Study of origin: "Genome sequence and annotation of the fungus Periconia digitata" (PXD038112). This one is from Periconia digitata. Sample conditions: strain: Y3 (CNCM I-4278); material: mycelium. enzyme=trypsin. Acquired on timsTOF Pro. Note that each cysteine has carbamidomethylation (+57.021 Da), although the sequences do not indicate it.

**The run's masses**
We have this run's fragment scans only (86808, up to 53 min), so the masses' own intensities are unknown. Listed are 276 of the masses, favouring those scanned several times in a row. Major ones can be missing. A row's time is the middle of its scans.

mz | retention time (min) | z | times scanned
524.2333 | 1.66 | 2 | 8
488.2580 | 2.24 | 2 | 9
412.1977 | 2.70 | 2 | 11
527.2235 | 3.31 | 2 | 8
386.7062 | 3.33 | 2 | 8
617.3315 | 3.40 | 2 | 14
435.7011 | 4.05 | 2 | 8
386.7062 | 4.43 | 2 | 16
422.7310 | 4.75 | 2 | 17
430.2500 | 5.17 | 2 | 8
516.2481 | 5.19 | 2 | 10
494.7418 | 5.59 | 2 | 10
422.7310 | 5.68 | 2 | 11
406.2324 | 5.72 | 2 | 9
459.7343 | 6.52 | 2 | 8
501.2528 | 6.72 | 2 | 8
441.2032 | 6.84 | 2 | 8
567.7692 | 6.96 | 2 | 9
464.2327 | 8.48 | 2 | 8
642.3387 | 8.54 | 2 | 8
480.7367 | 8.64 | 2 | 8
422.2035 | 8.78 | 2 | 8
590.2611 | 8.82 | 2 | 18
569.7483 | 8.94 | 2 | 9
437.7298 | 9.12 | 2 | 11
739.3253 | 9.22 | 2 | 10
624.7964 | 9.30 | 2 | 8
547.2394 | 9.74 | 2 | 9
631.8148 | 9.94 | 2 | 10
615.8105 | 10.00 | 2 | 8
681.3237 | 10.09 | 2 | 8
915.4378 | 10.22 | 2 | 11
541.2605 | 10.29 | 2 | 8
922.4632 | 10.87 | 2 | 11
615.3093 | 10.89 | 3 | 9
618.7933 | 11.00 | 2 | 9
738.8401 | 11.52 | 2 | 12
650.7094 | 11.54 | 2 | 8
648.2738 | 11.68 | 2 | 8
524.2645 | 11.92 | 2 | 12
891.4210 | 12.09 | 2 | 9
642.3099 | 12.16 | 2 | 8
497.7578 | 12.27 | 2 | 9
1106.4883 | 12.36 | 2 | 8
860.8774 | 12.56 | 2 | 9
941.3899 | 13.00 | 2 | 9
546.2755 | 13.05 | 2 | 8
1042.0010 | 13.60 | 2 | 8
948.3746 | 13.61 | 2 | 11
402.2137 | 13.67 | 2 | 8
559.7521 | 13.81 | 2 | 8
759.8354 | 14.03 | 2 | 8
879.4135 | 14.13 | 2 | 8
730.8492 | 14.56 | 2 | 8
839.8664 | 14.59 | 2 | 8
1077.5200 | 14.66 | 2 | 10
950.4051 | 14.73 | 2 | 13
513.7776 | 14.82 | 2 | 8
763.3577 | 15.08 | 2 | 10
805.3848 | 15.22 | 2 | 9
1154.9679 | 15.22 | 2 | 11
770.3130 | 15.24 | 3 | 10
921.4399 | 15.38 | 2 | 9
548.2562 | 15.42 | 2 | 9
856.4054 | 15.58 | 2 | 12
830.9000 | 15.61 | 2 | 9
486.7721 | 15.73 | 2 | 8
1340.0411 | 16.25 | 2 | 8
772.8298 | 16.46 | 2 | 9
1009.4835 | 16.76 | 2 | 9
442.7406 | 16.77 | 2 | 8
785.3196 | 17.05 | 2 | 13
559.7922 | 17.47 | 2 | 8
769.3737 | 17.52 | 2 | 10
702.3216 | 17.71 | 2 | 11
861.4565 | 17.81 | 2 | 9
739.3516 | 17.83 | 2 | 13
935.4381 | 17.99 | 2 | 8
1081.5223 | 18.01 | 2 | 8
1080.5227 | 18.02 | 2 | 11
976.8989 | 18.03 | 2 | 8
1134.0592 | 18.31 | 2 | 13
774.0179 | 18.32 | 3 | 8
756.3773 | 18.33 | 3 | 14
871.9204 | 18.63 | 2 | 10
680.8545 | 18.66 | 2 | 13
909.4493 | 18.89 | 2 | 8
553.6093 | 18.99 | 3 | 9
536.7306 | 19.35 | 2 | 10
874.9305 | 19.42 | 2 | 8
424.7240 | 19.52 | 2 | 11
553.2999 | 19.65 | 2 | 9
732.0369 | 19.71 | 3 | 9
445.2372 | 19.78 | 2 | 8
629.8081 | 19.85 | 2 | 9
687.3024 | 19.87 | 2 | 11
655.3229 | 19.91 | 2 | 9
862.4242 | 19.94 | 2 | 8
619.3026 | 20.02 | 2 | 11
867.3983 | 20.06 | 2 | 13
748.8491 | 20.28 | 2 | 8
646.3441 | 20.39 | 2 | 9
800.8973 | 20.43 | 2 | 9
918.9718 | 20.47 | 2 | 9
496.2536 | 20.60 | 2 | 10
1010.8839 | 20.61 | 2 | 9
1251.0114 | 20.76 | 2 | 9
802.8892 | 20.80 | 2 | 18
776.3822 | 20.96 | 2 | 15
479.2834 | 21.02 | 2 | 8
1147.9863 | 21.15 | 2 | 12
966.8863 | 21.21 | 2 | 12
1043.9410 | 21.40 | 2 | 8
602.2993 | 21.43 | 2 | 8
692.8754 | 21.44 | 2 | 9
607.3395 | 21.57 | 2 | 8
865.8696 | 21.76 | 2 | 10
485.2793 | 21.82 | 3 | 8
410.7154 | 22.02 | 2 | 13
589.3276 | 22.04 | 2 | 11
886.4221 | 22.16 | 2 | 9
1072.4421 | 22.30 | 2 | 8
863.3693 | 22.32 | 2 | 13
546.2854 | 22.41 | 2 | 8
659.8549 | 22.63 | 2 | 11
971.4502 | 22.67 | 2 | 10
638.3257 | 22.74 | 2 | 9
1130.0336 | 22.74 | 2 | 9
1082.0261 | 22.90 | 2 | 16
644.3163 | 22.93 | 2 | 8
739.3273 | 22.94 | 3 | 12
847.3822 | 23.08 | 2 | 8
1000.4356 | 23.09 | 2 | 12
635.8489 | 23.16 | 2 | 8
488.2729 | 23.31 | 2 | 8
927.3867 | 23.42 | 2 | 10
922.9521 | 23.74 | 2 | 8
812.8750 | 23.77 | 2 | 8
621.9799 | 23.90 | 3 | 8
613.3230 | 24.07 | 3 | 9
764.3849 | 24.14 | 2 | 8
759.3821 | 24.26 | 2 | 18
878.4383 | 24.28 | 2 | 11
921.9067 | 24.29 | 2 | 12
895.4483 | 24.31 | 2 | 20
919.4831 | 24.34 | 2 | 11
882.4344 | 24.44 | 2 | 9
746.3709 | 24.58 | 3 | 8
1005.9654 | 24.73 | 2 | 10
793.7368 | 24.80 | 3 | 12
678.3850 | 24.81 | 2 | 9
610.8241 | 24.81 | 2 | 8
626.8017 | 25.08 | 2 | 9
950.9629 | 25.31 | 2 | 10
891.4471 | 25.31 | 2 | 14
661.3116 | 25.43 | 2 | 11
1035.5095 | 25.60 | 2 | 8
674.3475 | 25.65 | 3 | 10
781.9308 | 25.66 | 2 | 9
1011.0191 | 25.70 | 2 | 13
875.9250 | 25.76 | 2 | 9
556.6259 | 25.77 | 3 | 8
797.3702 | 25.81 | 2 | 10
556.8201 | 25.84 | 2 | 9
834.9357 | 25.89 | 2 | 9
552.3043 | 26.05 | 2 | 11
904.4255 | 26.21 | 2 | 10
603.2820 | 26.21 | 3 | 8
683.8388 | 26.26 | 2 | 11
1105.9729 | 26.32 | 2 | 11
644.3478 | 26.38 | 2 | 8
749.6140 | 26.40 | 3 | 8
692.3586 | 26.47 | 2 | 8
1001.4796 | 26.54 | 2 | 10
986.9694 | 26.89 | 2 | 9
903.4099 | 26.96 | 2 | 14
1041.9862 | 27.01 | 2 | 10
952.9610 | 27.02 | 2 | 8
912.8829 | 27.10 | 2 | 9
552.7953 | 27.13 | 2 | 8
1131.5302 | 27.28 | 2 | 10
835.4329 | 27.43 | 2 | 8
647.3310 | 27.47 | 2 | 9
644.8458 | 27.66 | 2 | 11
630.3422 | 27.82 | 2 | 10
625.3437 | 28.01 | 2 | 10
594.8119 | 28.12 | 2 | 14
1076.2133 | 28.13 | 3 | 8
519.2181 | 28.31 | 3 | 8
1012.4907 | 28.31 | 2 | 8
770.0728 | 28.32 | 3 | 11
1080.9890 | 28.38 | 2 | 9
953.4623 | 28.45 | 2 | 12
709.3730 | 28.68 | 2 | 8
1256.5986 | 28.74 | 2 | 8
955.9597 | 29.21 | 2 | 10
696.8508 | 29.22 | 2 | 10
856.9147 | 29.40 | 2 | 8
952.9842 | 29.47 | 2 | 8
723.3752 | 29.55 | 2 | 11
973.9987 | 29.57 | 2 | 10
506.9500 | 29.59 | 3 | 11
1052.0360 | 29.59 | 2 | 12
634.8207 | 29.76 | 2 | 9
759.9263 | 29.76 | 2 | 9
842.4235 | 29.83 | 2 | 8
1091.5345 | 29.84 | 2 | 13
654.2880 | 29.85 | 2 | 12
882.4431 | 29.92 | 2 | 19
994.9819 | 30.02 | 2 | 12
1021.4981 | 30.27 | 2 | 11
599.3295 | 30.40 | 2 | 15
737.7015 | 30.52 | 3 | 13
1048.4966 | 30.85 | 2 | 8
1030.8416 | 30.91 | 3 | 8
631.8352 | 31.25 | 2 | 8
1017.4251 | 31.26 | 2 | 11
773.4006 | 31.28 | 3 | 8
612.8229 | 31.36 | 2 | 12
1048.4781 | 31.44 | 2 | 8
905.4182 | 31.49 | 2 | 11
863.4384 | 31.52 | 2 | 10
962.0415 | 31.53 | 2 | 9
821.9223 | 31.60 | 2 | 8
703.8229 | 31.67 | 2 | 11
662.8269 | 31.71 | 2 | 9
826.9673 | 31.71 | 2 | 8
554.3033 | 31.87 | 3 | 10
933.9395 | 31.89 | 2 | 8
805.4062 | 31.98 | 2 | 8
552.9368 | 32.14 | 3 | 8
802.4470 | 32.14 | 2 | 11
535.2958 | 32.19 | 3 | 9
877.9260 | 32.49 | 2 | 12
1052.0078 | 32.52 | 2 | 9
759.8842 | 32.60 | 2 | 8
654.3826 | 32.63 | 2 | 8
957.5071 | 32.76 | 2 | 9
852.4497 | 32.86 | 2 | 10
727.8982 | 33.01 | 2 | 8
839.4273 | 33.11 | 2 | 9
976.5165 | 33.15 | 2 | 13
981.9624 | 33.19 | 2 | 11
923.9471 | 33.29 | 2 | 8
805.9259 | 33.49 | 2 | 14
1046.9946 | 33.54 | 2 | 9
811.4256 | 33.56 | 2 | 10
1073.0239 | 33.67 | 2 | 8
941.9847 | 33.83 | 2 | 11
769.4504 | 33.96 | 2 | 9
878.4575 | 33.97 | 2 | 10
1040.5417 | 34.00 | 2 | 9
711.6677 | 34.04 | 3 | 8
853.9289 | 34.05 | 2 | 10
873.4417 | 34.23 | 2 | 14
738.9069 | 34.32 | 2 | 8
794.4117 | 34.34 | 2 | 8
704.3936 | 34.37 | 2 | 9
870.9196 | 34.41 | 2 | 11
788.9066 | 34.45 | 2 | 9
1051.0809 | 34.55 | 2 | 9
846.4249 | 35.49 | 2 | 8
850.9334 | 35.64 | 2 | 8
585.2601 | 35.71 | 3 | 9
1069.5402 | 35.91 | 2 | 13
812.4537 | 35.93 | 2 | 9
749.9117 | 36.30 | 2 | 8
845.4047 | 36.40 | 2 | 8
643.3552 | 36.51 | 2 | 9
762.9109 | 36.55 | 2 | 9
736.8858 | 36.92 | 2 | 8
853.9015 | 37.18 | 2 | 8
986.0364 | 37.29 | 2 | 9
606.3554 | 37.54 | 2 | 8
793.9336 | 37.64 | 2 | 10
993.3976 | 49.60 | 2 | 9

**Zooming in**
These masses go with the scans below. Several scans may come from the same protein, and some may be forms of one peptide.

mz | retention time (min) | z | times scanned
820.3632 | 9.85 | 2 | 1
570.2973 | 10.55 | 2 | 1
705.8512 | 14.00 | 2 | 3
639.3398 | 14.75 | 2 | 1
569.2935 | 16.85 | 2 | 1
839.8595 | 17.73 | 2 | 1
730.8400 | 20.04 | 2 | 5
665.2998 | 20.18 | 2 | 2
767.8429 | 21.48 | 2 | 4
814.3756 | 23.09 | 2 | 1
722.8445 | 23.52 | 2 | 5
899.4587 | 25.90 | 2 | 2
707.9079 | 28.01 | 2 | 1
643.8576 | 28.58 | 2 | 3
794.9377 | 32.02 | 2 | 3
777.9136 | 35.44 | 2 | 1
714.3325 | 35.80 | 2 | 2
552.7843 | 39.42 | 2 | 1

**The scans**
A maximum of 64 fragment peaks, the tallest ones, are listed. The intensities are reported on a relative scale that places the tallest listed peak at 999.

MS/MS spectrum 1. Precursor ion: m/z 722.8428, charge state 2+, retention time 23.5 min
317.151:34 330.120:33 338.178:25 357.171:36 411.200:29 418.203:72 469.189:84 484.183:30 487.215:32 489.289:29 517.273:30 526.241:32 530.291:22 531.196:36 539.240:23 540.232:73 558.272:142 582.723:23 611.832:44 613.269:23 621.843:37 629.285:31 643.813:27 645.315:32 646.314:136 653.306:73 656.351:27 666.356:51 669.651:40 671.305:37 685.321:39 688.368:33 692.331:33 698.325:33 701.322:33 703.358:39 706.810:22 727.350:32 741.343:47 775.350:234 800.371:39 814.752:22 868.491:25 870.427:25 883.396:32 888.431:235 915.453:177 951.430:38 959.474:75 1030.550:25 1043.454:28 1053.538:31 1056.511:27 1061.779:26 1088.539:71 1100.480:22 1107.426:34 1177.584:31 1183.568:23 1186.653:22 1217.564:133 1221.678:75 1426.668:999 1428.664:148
Suggested sequence: QVEEALEEVENR - 99%
Fragment annotation: b(3) 357.17, y(3) 418.20, b(4)-NH3 469.19, y(4) 517.27, b(5)-H2O 539.24, b(5)-NH3 540.23, y(5)-NH3 629.29, y(5) 646.31, b(6)-NH3 653.31, y(6) 775.35, y(7)-H2O 870.43, y(7) 888.43, y(8) 959.47, y(9) 1088.54, y(10) 1217.56

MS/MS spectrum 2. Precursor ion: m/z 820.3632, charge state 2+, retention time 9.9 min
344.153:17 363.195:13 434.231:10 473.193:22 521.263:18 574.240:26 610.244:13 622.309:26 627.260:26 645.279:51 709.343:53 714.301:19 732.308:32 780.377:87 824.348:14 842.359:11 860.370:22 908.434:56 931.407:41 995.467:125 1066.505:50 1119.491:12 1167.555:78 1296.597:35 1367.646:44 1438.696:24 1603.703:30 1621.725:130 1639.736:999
Suggested sequence: SNAAETASQASTSASTR - 90%
Fragment annotation: b(4) 344.15, y(3) 363.20, y(4) 434.23, b(5) 473.19, y(5) 521.26, b(6) 574.24, y(6) 622.31, b(7)-H2O 627.26, b(7) 645.28, y(7) 709.34, b(8)-H2O 714.30, b(8) 732.31, y(8) 780.38, b(9)-H2O 842.36, b(9) 860.37, y(9) 908.43, b(10) 931.41, y(10) 995.47, y(11) 1066.51, b(12) 1119.49, y(12) 1167.56, y(13) 1296.60, y(14) 1367.65, prec 1639.74

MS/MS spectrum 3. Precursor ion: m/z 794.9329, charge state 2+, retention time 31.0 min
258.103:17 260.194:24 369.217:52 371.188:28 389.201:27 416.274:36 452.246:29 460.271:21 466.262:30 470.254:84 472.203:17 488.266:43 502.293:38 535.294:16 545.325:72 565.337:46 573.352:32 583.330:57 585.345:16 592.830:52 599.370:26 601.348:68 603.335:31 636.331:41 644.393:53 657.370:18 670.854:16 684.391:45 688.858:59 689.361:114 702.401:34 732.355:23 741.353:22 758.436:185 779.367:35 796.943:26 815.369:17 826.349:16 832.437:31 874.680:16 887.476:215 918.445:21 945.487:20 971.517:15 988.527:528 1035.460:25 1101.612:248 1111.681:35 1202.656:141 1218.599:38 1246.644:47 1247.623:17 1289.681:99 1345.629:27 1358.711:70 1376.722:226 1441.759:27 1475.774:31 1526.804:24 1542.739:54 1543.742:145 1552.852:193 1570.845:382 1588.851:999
Suggested sequence: LVSSTLTENVEGVIK - 99%
Fragment annotation: y(2) 260.19, b(4)-H2O 369.22, internal SSTL 389.20, a(5) 460.27, b(5)-H2O 470.25, internal ENVE 472.20, b(5) 488.27, y(5) 545.33, a(6) 573.35, b(6)-H2O 583.33, y(11)-H2O++ 592.83, b(6) 601.35, y(12)-H2O++ 636.33, y(6) 644.39, b(7)-H2O 684.39, y(13)++ 688.86, b(7) 702.40, y(7) 758.44, y(8) 887.48, b(9) 945.49, y(9)-NH3 971.52, y(9) 988.53, y(10) 1101.61, y(11) 1202.66, y(12) 1289.68, y(13)-H2O 1358.71, y(13) 1376.72, y(14) 1475.77

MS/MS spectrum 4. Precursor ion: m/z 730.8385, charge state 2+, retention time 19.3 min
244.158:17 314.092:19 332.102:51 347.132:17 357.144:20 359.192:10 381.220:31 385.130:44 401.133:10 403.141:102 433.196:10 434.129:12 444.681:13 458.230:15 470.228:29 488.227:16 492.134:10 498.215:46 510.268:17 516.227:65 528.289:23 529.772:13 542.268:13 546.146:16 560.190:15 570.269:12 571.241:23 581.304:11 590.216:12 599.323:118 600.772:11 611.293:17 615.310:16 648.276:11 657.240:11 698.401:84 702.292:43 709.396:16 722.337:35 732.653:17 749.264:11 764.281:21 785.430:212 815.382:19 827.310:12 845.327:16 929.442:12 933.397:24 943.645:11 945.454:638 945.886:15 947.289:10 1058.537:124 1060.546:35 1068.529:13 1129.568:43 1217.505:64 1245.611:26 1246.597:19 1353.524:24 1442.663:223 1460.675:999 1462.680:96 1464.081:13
Suggested sequence: ESDAICSVAFHPK - 99%
Fragment annotation: b(3)-H2O 314.09, b(3) 332.10, y(3) 381.22, b(4)-H2O 385.13, b(4) 403.14, b(5)-H2O 498.22, b(5) 516.23, y(4) 528.29, y(9)++ 529.77, y(5) 599.32, y(6) 698.40, prec-NH3++ 722.34, y(7) 785.43, b(9) 933.40, y(8) 945.45, y(9) 1058.54, y(10) 1129.57, b(11) 1217.51, prec 1460.68

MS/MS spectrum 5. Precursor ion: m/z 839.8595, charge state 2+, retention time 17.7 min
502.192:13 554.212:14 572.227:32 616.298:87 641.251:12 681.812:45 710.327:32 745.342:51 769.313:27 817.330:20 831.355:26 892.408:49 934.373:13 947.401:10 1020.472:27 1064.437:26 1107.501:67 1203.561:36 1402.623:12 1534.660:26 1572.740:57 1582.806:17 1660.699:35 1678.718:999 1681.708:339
Suggested sequence: GSDGPSASQFEPDSAAR - 99%
Fragment annotation: b(7)-H2O 554.21, b(7) 572.23, y(6) 616.30, b(8)-H2O 641.25, y(13)++ 681.81, y(14)++ 710.33, y(7) 745.34, b(9)-H2O 769.31, prec-NH3++ 831.36, y(8) 892.41, b(10) 934.37, y(9) 1020.47, y(10) 1107.50, y(14)-NH3 1402.62, y(15) 1534.66, prec 1678.72

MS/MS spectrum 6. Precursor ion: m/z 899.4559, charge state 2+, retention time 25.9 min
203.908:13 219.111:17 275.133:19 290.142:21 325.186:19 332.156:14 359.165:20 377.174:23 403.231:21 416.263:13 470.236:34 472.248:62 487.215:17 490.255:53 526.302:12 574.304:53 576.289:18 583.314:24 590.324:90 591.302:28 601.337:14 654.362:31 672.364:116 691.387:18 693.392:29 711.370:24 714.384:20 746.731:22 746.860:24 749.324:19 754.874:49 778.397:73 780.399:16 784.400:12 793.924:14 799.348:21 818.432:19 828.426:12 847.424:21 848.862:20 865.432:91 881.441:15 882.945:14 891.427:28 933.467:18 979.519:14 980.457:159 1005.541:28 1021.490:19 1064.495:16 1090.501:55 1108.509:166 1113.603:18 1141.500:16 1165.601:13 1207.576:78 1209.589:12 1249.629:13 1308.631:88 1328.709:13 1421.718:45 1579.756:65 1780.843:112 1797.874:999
Suggested sequence: AFASITVQDSSTSSLQR - 90%
Fragment annotation: b(2) 219.11, b(4)-H2O 359.17, b(4) 377.17, y(3) 416.26, b(5)-H2O 472.25, b(5) 490.26, y(5) 590.32, b(6) 591.30, b(7)-H2O 672.36, y(13)++ 711.37, y(14)++ 754.87, y(7) 778.40, b(8) 818.43, y(8)-H2O 847.42, y(8) 865.43, b(9) 933.47, y(9) 980.46, b(11)-NH3 1090.50, y(10) 1108.51, y(11) 1207.58, y(12) 1308.63, y(13) 1421.72, y(15) 1579.76, prec 1797.87

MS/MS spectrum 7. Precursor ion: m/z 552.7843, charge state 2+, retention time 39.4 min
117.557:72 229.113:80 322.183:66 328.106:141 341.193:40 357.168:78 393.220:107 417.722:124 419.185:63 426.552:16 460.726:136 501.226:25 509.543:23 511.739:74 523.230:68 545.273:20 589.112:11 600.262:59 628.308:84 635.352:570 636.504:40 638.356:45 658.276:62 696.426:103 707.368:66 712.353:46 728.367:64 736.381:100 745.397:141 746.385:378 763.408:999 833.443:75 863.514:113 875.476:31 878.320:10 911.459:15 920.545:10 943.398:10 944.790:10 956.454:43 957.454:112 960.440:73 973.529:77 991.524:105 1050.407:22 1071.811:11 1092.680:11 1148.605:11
Suggested sequence: [+42.0106]-ADLQELFAR - 95%
Fragment annotation: y(3) 393.22, y(5) 635.35, b(6) 712.35, y(6)-H2O 745.40, y(6)-NH3 746.39, y(6) 763.41, y(8) 991.52

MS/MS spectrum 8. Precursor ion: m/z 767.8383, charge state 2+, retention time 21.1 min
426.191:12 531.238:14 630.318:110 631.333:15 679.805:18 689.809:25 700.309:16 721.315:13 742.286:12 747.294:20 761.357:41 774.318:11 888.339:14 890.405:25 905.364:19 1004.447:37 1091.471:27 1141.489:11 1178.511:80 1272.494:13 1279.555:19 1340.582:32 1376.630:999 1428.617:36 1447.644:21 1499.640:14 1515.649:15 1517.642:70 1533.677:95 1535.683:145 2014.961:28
Suggested sequence: SAPTSSNEMPEWAK - 99%
Fragment annotation: b(5)-H2O 426.19, b(6) 531.24, y(5) 630.32, y(12)-H2O++ 679.81, y(6) 761.36, b(8) 774.32, b(9)-NH3 888.34, y(7) 890.41, b(9) 905.36, y(8) 1004.45, y(9) 1091.47, y(10) 1178.51, y(11) 1279.56, y(13) 1447.64

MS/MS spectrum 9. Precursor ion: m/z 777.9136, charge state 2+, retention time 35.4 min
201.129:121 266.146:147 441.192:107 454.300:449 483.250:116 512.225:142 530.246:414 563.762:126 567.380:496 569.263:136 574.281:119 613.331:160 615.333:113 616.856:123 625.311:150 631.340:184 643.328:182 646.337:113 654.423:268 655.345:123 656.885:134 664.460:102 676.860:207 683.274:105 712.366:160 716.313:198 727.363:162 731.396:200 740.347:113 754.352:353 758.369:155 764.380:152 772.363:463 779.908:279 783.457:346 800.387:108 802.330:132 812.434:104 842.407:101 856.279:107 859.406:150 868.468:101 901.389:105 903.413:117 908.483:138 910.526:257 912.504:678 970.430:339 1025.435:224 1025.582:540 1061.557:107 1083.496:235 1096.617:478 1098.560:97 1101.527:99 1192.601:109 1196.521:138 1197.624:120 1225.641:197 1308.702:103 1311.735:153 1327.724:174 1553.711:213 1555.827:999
Suggested sequence: EVTEALEESLPKPL - 99%
Fragment annotation: b(4)-H2O 441.19, y(4) 454.30, b(5)-H2O 512.23, b(5) 530.25, y(5) 567.38, y(11)++ 613.33, a(6) 615.33, b(6)-H2O 625.31, b(6) 643.33, y(6) 654.42, y(12)-NH3++ 655.35, b(13)++ 712.37, b(7)-H2O 754.35, b(7) 772.36, y(7) 783.46, y(8) 912.50, b(9)-H2O 970.43, y(9) 1025.58, y(10) 1096.62, b(10) 1101.53, y(11) 1225.64, y(12)-H2O 1308.70

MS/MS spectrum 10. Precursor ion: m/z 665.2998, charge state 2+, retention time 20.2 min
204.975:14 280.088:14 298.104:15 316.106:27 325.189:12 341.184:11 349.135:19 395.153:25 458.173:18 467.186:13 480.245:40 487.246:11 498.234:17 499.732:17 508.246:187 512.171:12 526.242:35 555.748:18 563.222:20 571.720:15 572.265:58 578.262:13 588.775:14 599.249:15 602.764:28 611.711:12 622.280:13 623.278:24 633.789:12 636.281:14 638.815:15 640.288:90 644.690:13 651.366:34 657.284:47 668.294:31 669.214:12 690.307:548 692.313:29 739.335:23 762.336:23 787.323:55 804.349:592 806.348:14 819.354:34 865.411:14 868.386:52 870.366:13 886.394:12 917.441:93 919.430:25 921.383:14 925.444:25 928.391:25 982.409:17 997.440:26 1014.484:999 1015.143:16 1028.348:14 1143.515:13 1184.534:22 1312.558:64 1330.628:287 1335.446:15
Suggested sequence: EGEPINPMDAEK - 99%
Fragment annotation: b(3)-H2O 298.10, b(3) 316.11, b(4)-H2O 395.15, b(5) 526.24, y(10)++ 572.27, b(6)-H2O 622.28, b(6) 640.29, y(6) 690.31, y(7)-NH3 787.32, y(7) 804.35, b(8) 868.39, y(8) 917.44, y(9) 1014.48, y(10) 1143.52

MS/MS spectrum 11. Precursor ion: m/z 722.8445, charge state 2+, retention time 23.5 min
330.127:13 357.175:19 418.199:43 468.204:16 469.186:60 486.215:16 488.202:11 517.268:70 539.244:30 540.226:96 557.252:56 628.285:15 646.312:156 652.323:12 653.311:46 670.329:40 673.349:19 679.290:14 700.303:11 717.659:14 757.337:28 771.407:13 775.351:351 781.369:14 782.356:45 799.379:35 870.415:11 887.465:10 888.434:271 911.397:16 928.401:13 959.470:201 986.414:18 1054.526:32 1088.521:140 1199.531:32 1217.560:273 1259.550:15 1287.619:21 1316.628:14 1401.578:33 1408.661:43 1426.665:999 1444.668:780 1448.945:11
The same precursor as scan 1 and at about the same time. Shared peaks include that scan's y(3), y(4), y(5), y(6), y(7), y(8), y(9) and y(10).
Suggested sequence: QVEEALEEVENR - 99%
Fragment annotation: internal EEA 330.13, b(3) 357.18, y(3) 418.20, b(4)-H2O 468.20, b(4)-NH3 469.19, b(4) 486.22, y(4) 517.27, b(5)-H2O 539.24, b(5)-NH3 540.23, b(5) 557.25, y(5) 646.31, b(6)-H2O 652.32, b(6)-NH3 653.31, b(6) 670.33, y(6)-H2O 757.34, y(6) 775.35, b(7)-H2O 781.37, b(7)-NH3 782.36, b(7) 799.38, y(7)-H2O 870.42, y(7) 888.43, b(8)-NH3 911.40, b(8) 928.40, y(8) 959.47, y(9) 1088.52, y(10)-H2O 1199.53, y(10) 1217.56, y(11) 1316.63

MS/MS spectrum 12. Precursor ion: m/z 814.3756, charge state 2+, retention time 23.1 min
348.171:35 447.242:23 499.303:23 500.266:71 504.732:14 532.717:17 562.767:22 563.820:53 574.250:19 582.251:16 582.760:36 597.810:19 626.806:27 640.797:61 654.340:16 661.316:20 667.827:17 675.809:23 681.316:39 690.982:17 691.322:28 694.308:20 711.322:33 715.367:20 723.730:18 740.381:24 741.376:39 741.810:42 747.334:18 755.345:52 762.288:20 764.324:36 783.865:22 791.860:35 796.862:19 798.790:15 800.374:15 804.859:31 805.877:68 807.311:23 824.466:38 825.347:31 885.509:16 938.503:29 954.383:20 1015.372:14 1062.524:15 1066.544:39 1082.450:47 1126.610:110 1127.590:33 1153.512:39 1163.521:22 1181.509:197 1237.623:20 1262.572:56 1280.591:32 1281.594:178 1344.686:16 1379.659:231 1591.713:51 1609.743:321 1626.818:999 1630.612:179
Suggested sequence: GTPAHTEMEQVVVET - 99%
Fragment annotation: y(3) 348.17, y(4) 447.24, b(10)-H2O++ 532.72, b(11)-H2O++ 582.25, b(11)-NH3++ 582.76, b(12)++ 640.80, b(13)-H2O++ 681.32, b(7) 694.31, prec-NH3++ 805.88, b(8) 825.35, b(9) 954.38, b(10) 1082.45, b(11)-H2O 1163.52, b(11) 1181.51, b(12)-H2O 1262.57, b(12) 1280.59, b(13) 1379.66

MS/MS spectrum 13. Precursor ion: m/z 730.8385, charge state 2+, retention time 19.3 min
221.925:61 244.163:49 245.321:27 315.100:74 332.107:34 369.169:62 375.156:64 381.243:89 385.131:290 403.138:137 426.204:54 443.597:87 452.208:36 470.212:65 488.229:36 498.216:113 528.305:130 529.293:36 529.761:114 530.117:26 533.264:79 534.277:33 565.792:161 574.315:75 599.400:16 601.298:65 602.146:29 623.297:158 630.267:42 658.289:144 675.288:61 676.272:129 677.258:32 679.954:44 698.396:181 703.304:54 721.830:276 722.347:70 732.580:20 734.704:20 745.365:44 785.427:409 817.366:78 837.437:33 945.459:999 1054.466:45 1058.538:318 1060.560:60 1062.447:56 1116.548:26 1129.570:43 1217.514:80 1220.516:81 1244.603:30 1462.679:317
The same precursor as scan 4 and at about the same time. Recurring here: scan 4's b(3), b(4), b(11), y(6), y(7), y(8), y(9) and y(10).
Suggested sequence: ESDAICSVAFHPK - 99%
Fragment annotation: y(2) 244.16, b(3) 332.11, b(4)-H2O 385.13, b(4) 403.14, b(5)-H2O 498.22, y(6) 698.40, prec-H2O++ 721.83, y(7) 785.43, y(8) 945.46, y(9) 1058.54, b(10)-H2O 1062.45, y(10) 1129.57, b(11) 1217.51, y(11) 1244.60

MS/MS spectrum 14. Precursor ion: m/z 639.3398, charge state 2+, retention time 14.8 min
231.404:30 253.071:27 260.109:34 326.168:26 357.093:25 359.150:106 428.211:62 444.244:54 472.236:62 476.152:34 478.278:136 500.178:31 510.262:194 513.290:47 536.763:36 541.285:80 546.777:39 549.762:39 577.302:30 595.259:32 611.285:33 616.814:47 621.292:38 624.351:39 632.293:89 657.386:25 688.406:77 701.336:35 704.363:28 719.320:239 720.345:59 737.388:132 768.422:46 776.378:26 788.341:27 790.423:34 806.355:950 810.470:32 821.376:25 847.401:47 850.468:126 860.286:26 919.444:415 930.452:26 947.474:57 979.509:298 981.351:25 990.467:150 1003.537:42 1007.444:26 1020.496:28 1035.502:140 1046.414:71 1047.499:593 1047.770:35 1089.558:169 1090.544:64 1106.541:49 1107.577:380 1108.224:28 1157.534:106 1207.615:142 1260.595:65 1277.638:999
Suggested sequence: AVQEINLPHEK - 99%
Fragment annotation: b(4) 428.21, y(4) 510.26, b(5) 541.29, y(6) 737.39, b(7) 768.42, y(7) 850.47, y(8) 979.51, y(9)-H2O 1089.56, y(9)-NH3 1090.54, y(9) 1107.58

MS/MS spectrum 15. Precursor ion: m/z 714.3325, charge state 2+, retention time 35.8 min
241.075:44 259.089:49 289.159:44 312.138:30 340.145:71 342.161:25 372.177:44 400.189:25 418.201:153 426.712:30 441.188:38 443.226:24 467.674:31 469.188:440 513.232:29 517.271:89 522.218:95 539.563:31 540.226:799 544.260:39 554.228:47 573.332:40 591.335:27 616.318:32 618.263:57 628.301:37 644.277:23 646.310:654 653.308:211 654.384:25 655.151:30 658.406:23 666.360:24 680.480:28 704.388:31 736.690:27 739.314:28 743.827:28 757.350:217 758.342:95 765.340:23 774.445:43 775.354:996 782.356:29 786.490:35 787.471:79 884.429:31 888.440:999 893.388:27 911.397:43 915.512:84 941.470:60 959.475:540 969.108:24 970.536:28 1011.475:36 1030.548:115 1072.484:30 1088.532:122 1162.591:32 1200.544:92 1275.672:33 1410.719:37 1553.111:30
Relative to scan 1, this peptide measures about 17.02 Da lighter. Recurring here: scan 1's y(3), y(4), y(5), y(6), y(7), y(8) and y(9). Moved by the same mass: that scan's b(3) to 340.15.
Suggested sequence: [-17.0265]-QVEEALEEVENR - 99%
Fragment annotation: internal EE 259.09, y(2) 289.16, b(3) 340.15, internal LEE 372.18, y(3)-H2O 400.19, y(3) 418.20, b(4) 469.19, y(4) 517.27, b(5)-H2O 522.22, b(5) 540.23, y(5)-H2O 628.30, y(5) 646.31, b(6) 653.31, y(6)-H2O 757.35, y(6)-NH3 758.34, b(7)-NH3 765.34, y(6) 775.35, b(7) 782.36, y(7) 888.44, b(8)-H2O 893.39, b(8) 911.40, y(8)-H2O 941.47, y(8) 959.48, y(9) 1088.53, y(10)-NH3 1200.54

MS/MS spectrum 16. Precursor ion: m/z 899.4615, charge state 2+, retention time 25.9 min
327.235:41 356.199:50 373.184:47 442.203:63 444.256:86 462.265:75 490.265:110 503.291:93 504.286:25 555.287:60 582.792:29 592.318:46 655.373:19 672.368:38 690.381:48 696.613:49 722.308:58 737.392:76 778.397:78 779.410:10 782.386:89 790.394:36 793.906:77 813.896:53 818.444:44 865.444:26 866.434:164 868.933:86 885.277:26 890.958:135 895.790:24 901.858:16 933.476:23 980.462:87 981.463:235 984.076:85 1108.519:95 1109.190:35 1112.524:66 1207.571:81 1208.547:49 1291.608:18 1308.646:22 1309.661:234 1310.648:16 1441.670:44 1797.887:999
Same precursor as scan 6 and at about the same time. Recurring here: scan 6's b(8), b(9), y(7), y(8), y(9), y(10), y(11) and y(12).
Suggested sequence: AFASITVQDSSTSSLQR - 90%
Fragment annotation: b(5) 490.27, y(4) 503.29, b(7)-H2O 672.37, b(7) 690.38, y(7) 778.40, y(15)++ 790.39, b(8) 818.44, y(8) 865.44, b(9) 933.48, y(9) 980.46, y(10) 1108.52, y(11) 1207.57, y(12)-NH3 1291.61, y(12) 1308.65, prec 1797.89

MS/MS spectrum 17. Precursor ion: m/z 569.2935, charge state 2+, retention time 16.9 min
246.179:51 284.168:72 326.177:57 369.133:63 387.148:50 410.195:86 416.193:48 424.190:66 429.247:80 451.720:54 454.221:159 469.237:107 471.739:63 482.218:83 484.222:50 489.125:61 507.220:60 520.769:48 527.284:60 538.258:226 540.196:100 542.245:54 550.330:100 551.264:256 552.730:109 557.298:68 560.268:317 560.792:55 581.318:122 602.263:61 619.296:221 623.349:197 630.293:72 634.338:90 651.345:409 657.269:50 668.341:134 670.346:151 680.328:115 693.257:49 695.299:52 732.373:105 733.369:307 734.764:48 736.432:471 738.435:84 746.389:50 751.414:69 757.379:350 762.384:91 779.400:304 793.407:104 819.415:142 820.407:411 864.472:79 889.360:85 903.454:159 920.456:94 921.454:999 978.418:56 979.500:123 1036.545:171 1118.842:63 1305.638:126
Suggested sequence: TGDQSVIVYR - 60%
Fragment annotation: y(4) 550.33, prec-NH3++ 560.79, y(6) 736.43, y(9) 1036.55
Another precursor seems to contribute: DTTSLEEDVK (2+), giving y(2) 246.18, y(5) 619.30, y(6) 732.37, y(7) 819.42, y(8) 920.46

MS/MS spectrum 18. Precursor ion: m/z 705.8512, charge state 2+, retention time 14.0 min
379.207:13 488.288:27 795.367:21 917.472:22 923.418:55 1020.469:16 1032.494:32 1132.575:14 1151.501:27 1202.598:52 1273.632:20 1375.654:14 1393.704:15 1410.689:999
Suggested sequence: HAAVDATEQPMLK - 99%
Fragment annotation: b(4) 379.21, y(4) 488.29, b(8) 795.37, y(8) 917.47, b(9) 923.42, b(10) 1020.47, y(9) 1032.49, b(11) 1151.50, y(11) 1202.60, y(12) 1273.63, prec 1410.69

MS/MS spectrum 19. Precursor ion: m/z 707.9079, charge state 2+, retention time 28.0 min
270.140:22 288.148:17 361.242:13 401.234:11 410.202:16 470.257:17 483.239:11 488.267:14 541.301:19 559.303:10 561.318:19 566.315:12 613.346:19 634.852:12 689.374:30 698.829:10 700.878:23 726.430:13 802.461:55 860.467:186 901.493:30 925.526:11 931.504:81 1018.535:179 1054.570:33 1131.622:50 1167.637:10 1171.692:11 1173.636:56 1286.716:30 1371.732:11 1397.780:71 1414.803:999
Suggested sequence: KIEEIIQAELTK - 90%
Fragment annotation: y(3) 361.24, b(4)-NH3 483.24, y(5) 561.32, b(5) 613.35, b(11)++ 634.85, y(6) 689.37, b(6) 726.43, y(7) 802.46, b(8) 925.53, b(9) 1054.57, b(10) 1167.64, y(10) 1173.64, y(11) 1286.72, prec 1414.80

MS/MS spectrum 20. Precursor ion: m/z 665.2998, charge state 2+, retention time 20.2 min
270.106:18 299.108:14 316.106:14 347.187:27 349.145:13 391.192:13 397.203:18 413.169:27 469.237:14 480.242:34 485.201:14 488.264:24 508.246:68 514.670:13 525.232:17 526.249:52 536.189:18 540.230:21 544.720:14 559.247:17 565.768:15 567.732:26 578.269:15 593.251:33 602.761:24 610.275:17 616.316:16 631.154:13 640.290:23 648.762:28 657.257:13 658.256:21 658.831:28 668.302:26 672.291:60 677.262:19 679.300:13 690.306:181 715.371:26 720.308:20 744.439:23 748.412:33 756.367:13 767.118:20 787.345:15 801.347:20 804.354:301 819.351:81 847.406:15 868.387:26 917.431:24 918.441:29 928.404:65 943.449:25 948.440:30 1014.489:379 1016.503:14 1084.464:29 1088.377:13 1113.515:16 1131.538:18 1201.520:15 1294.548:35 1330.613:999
Same precursor as scan 10 and at about the same time. The peaks in common include that scan's b(5), b(6), b(8), y(6), y(7), y(8) and y(9).
Suggested sequence: EGEPINPMDAEK - 99%
Fragment annotation: y(3) 347.19, internal GEPI 397.20, b(4) 413.17, b(5)-H2O 508.25, b(5) 526.25, y(5) 593.25, b(6) 640.29, internal PINPMD 668.30, y(6)-H2O 672.29, y(6) 690.31, b(7)-NH3 720.31, y(7) 804.35, b(8) 868.39, y(8) 917.43, y(9) 1014.49

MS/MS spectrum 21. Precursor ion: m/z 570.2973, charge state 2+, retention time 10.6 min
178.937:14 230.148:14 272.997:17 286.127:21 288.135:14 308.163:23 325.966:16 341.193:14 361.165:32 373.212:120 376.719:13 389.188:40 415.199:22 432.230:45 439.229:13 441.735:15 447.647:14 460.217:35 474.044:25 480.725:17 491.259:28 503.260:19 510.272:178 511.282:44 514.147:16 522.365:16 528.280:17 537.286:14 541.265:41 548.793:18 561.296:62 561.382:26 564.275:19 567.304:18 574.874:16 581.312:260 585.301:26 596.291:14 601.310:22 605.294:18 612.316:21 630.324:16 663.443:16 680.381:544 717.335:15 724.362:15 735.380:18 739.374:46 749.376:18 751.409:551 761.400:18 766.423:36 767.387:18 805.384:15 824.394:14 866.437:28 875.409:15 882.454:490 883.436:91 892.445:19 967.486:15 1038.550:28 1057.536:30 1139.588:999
Suggested sequence: TGVMAVAHPTR - 99%
Fragment annotation: a(3) 230.15, internal GVM 288.14, y(3) 373.21, b(4) 389.19, y(8)++ 441.74, b(5) 460.22, y(9)++ 491.26, y(4) 510.27, prec-H2O++ 561.30, y(5)-NH3 564.28, y(5) 581.31, b(7)-H2O 612.32, b(7) 630.32, y(6) 680.38, b(8)-H2O 749.38, y(7) 751.41, b(8) 767.39, y(8) 882.45, y(10) 1038.55, prec 1139.59

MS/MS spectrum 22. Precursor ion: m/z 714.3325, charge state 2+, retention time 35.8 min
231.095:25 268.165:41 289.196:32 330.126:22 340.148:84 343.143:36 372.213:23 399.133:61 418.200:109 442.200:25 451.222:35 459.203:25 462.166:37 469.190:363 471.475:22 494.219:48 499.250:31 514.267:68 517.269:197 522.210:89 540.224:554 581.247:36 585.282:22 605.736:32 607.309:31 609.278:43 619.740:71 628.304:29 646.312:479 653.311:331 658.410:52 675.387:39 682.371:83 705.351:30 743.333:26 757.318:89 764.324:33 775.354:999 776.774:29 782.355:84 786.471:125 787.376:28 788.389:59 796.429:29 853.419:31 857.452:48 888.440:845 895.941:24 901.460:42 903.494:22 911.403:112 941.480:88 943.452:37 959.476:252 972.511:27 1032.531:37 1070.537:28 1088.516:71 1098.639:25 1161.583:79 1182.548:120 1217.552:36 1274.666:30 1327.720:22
The same precursor as scan 15 and at about the same time. Shared peaks include scan 15's b(8), y(3), y(4), y(5), y(6), y(7), y(8) and y(9).
Suggested sequence: [-17.0265]-QVEEALEEVENR - 99%
Fragment annotation: internal EEA 330.13, b(3) 340.15, y(3) 418.20, b(4) 469.19, y(4) 517.27, b(5)-H2O 522.21, b(5) 540.22, y(10)++ 609.28, y(5)-H2O 628.30, y(5) 646.31, b(6) 653.31, y(6) 775.35, b(7) 782.36, y(7) 888.44, b(8) 911.40, y(8) 959.48, y(9) 1088.52, y(10) 1217.55
Another precursor seems to contribute: GPLMDEGALVDALK (2+), giving b(3) 268.17, y(6) 658.41, y(8) 786.47, y(11) 1161.58, y(12) 1274.67

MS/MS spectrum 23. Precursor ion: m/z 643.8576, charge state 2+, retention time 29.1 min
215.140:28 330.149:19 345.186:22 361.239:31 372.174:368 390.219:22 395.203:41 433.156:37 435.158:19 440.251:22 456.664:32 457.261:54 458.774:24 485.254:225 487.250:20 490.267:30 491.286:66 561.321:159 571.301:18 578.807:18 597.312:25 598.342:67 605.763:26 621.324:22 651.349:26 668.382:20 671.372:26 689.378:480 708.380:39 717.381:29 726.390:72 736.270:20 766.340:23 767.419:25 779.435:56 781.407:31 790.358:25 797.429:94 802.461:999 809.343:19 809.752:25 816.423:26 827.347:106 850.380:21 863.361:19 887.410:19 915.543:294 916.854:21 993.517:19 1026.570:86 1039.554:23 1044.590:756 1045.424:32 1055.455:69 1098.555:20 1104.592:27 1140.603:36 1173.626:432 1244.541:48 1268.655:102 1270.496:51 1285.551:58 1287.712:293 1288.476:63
Relative to scan 19, this peptide measures about 128.10 Da lighter. Shared peaks include that scan's y(3), y(5), y(6), y(7) and y(10). Shifted by that mass: that scan's b(5) to 485.25 (b(4) here), b(6) to 598.34 (b(5) here), b(8) to 797.43 (b(7) here), b(10) to 1039.55 (b(9) here).
Suggested sequence: IEEIIQAELTK - 99%
Fragment annotation: a(2) 215.14, y(6)++ 345.19, y(3) 361.24, b(3) 372.17, a(4) 457.26, b(4) 485.25, y(5) 561.32, y(10)-NH3++ 578.81, b(5) 598.34, y(6)-H2O 671.37, y(6) 689.38, b(6)-H2O 708.38, b(6) 726.39, b(7)-H2O 779.44, b(7) 797.43, y(7) 802.46, y(8) 915.54, y(9)-H2O 1026.57, b(9) 1039.55, y(9) 1044.59, b(10) 1140.60, y(10) 1173.63

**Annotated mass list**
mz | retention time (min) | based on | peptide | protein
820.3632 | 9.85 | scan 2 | SNAAETASQASTSASTR | EDC4-like protein pdc1 beta-propeller domain-containing protein (A0A9W4UDB8)
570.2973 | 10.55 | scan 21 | TGVMAVAHPTR | EDC4-like protein pdc1 beta-propeller domain-containing protein (A0A9W4UDB8)
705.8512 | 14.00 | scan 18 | HAAVDATEQPMLK | EDC4-like protein pdc1 beta-propeller domain-containing protein (A0A9W4UDB8)
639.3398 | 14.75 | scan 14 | AVQEINLPHEK | EDC4-like protein pdc1 beta-propeller domain-containing protein (A0A9W4UDB8)
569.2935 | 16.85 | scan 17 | TGDQSVIVYR (uncertain) | EDC4-like protein pdc1 beta-propeller domain-containing protein (A0A9W4UDB8), if the peptide is right
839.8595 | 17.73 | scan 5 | GSDGPSASQFEPDSAAR | EDC4-like protein pdc1 beta-propeller domain-containing protein (A0A9W4UDB8)
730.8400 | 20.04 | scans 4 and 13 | ESDAICSVAFHPK | EDC4-like protein pdc1 beta-propeller domain-containing protein (A0A9W4UDB8)
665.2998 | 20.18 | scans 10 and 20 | EGEPINPMDAEK | EDC4-like protein pdc1 beta-propeller domain-containing protein (A0A9W4UDB8)
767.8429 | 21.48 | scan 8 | SAPTSSNEMPEWAK | EDC4-like protein pdc1 beta-propeller domain-containing protein (A0A9W4UDB8)
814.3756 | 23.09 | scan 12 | GTPAHTEMEQVVVET | EDC4-like protein pdc1 beta-propeller domain-containing protein (A0A9W4UDB8)
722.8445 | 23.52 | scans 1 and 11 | QVEEALEEVENR | EDC4-like protein pdc1 beta-propeller domain-containing protein (A0A9W4UDB8)
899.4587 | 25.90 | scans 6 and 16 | AFASITVQDSSTSSLQR | EDC4-like protein pdc1 beta-propeller domain-containing protein (A0A9W4UDB8)
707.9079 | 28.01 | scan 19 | KIEEIIQAELTK | EDC4-like protein pdc1 beta-propeller domain-containing protein (A0A9W4UDB8)
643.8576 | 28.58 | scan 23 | IEEIIQAELTK | EDC4-like protein pdc1 beta-propeller domain-containing protein (A0A9W4UDB8)
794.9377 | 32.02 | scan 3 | LVSSTLTENVEGVIK | EDC4-like protein pdc1 beta-propeller domain-containing protein (A0A9W4UDB8)
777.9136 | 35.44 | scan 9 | EVTEALEESLPKPL | EDC4-like protein pdc1 beta-propeller domain-containing protein (A0A9W4UDB8)
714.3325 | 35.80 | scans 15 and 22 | [-17.0265]-QVEEALEEVENR | EDC4-like protein pdc1 beta-propeller domain-containing protein (A0A9W4UDB8)
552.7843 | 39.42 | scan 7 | [+42.0106]-ADLQELFAR | EDC4-like protein pdc1 beta-propeller domain-containing protein (A0A9W4UDB8)

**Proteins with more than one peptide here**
- Scans 1, 2, 3, 4, 5, 6, 7, 8, 9, 10, 11, 12, 13, 14, 15, 16, 18, 19, 20, 21, 22 and 23: 16 peptides of EDC4-like protein pdc1 beta-propeller domain-containing protein (PDIGIT_LOCUS6962, A0A9W4UDB8). These scans cover residues 2-10, 224-240, 292-304, 336-347, 352-366, 378-391, 435-451, 748-782, 890-901, 994-1010, 1043-1056, 1067-1078 and 1112-1126 of its 1451 residues. Scan 17 may belong here too.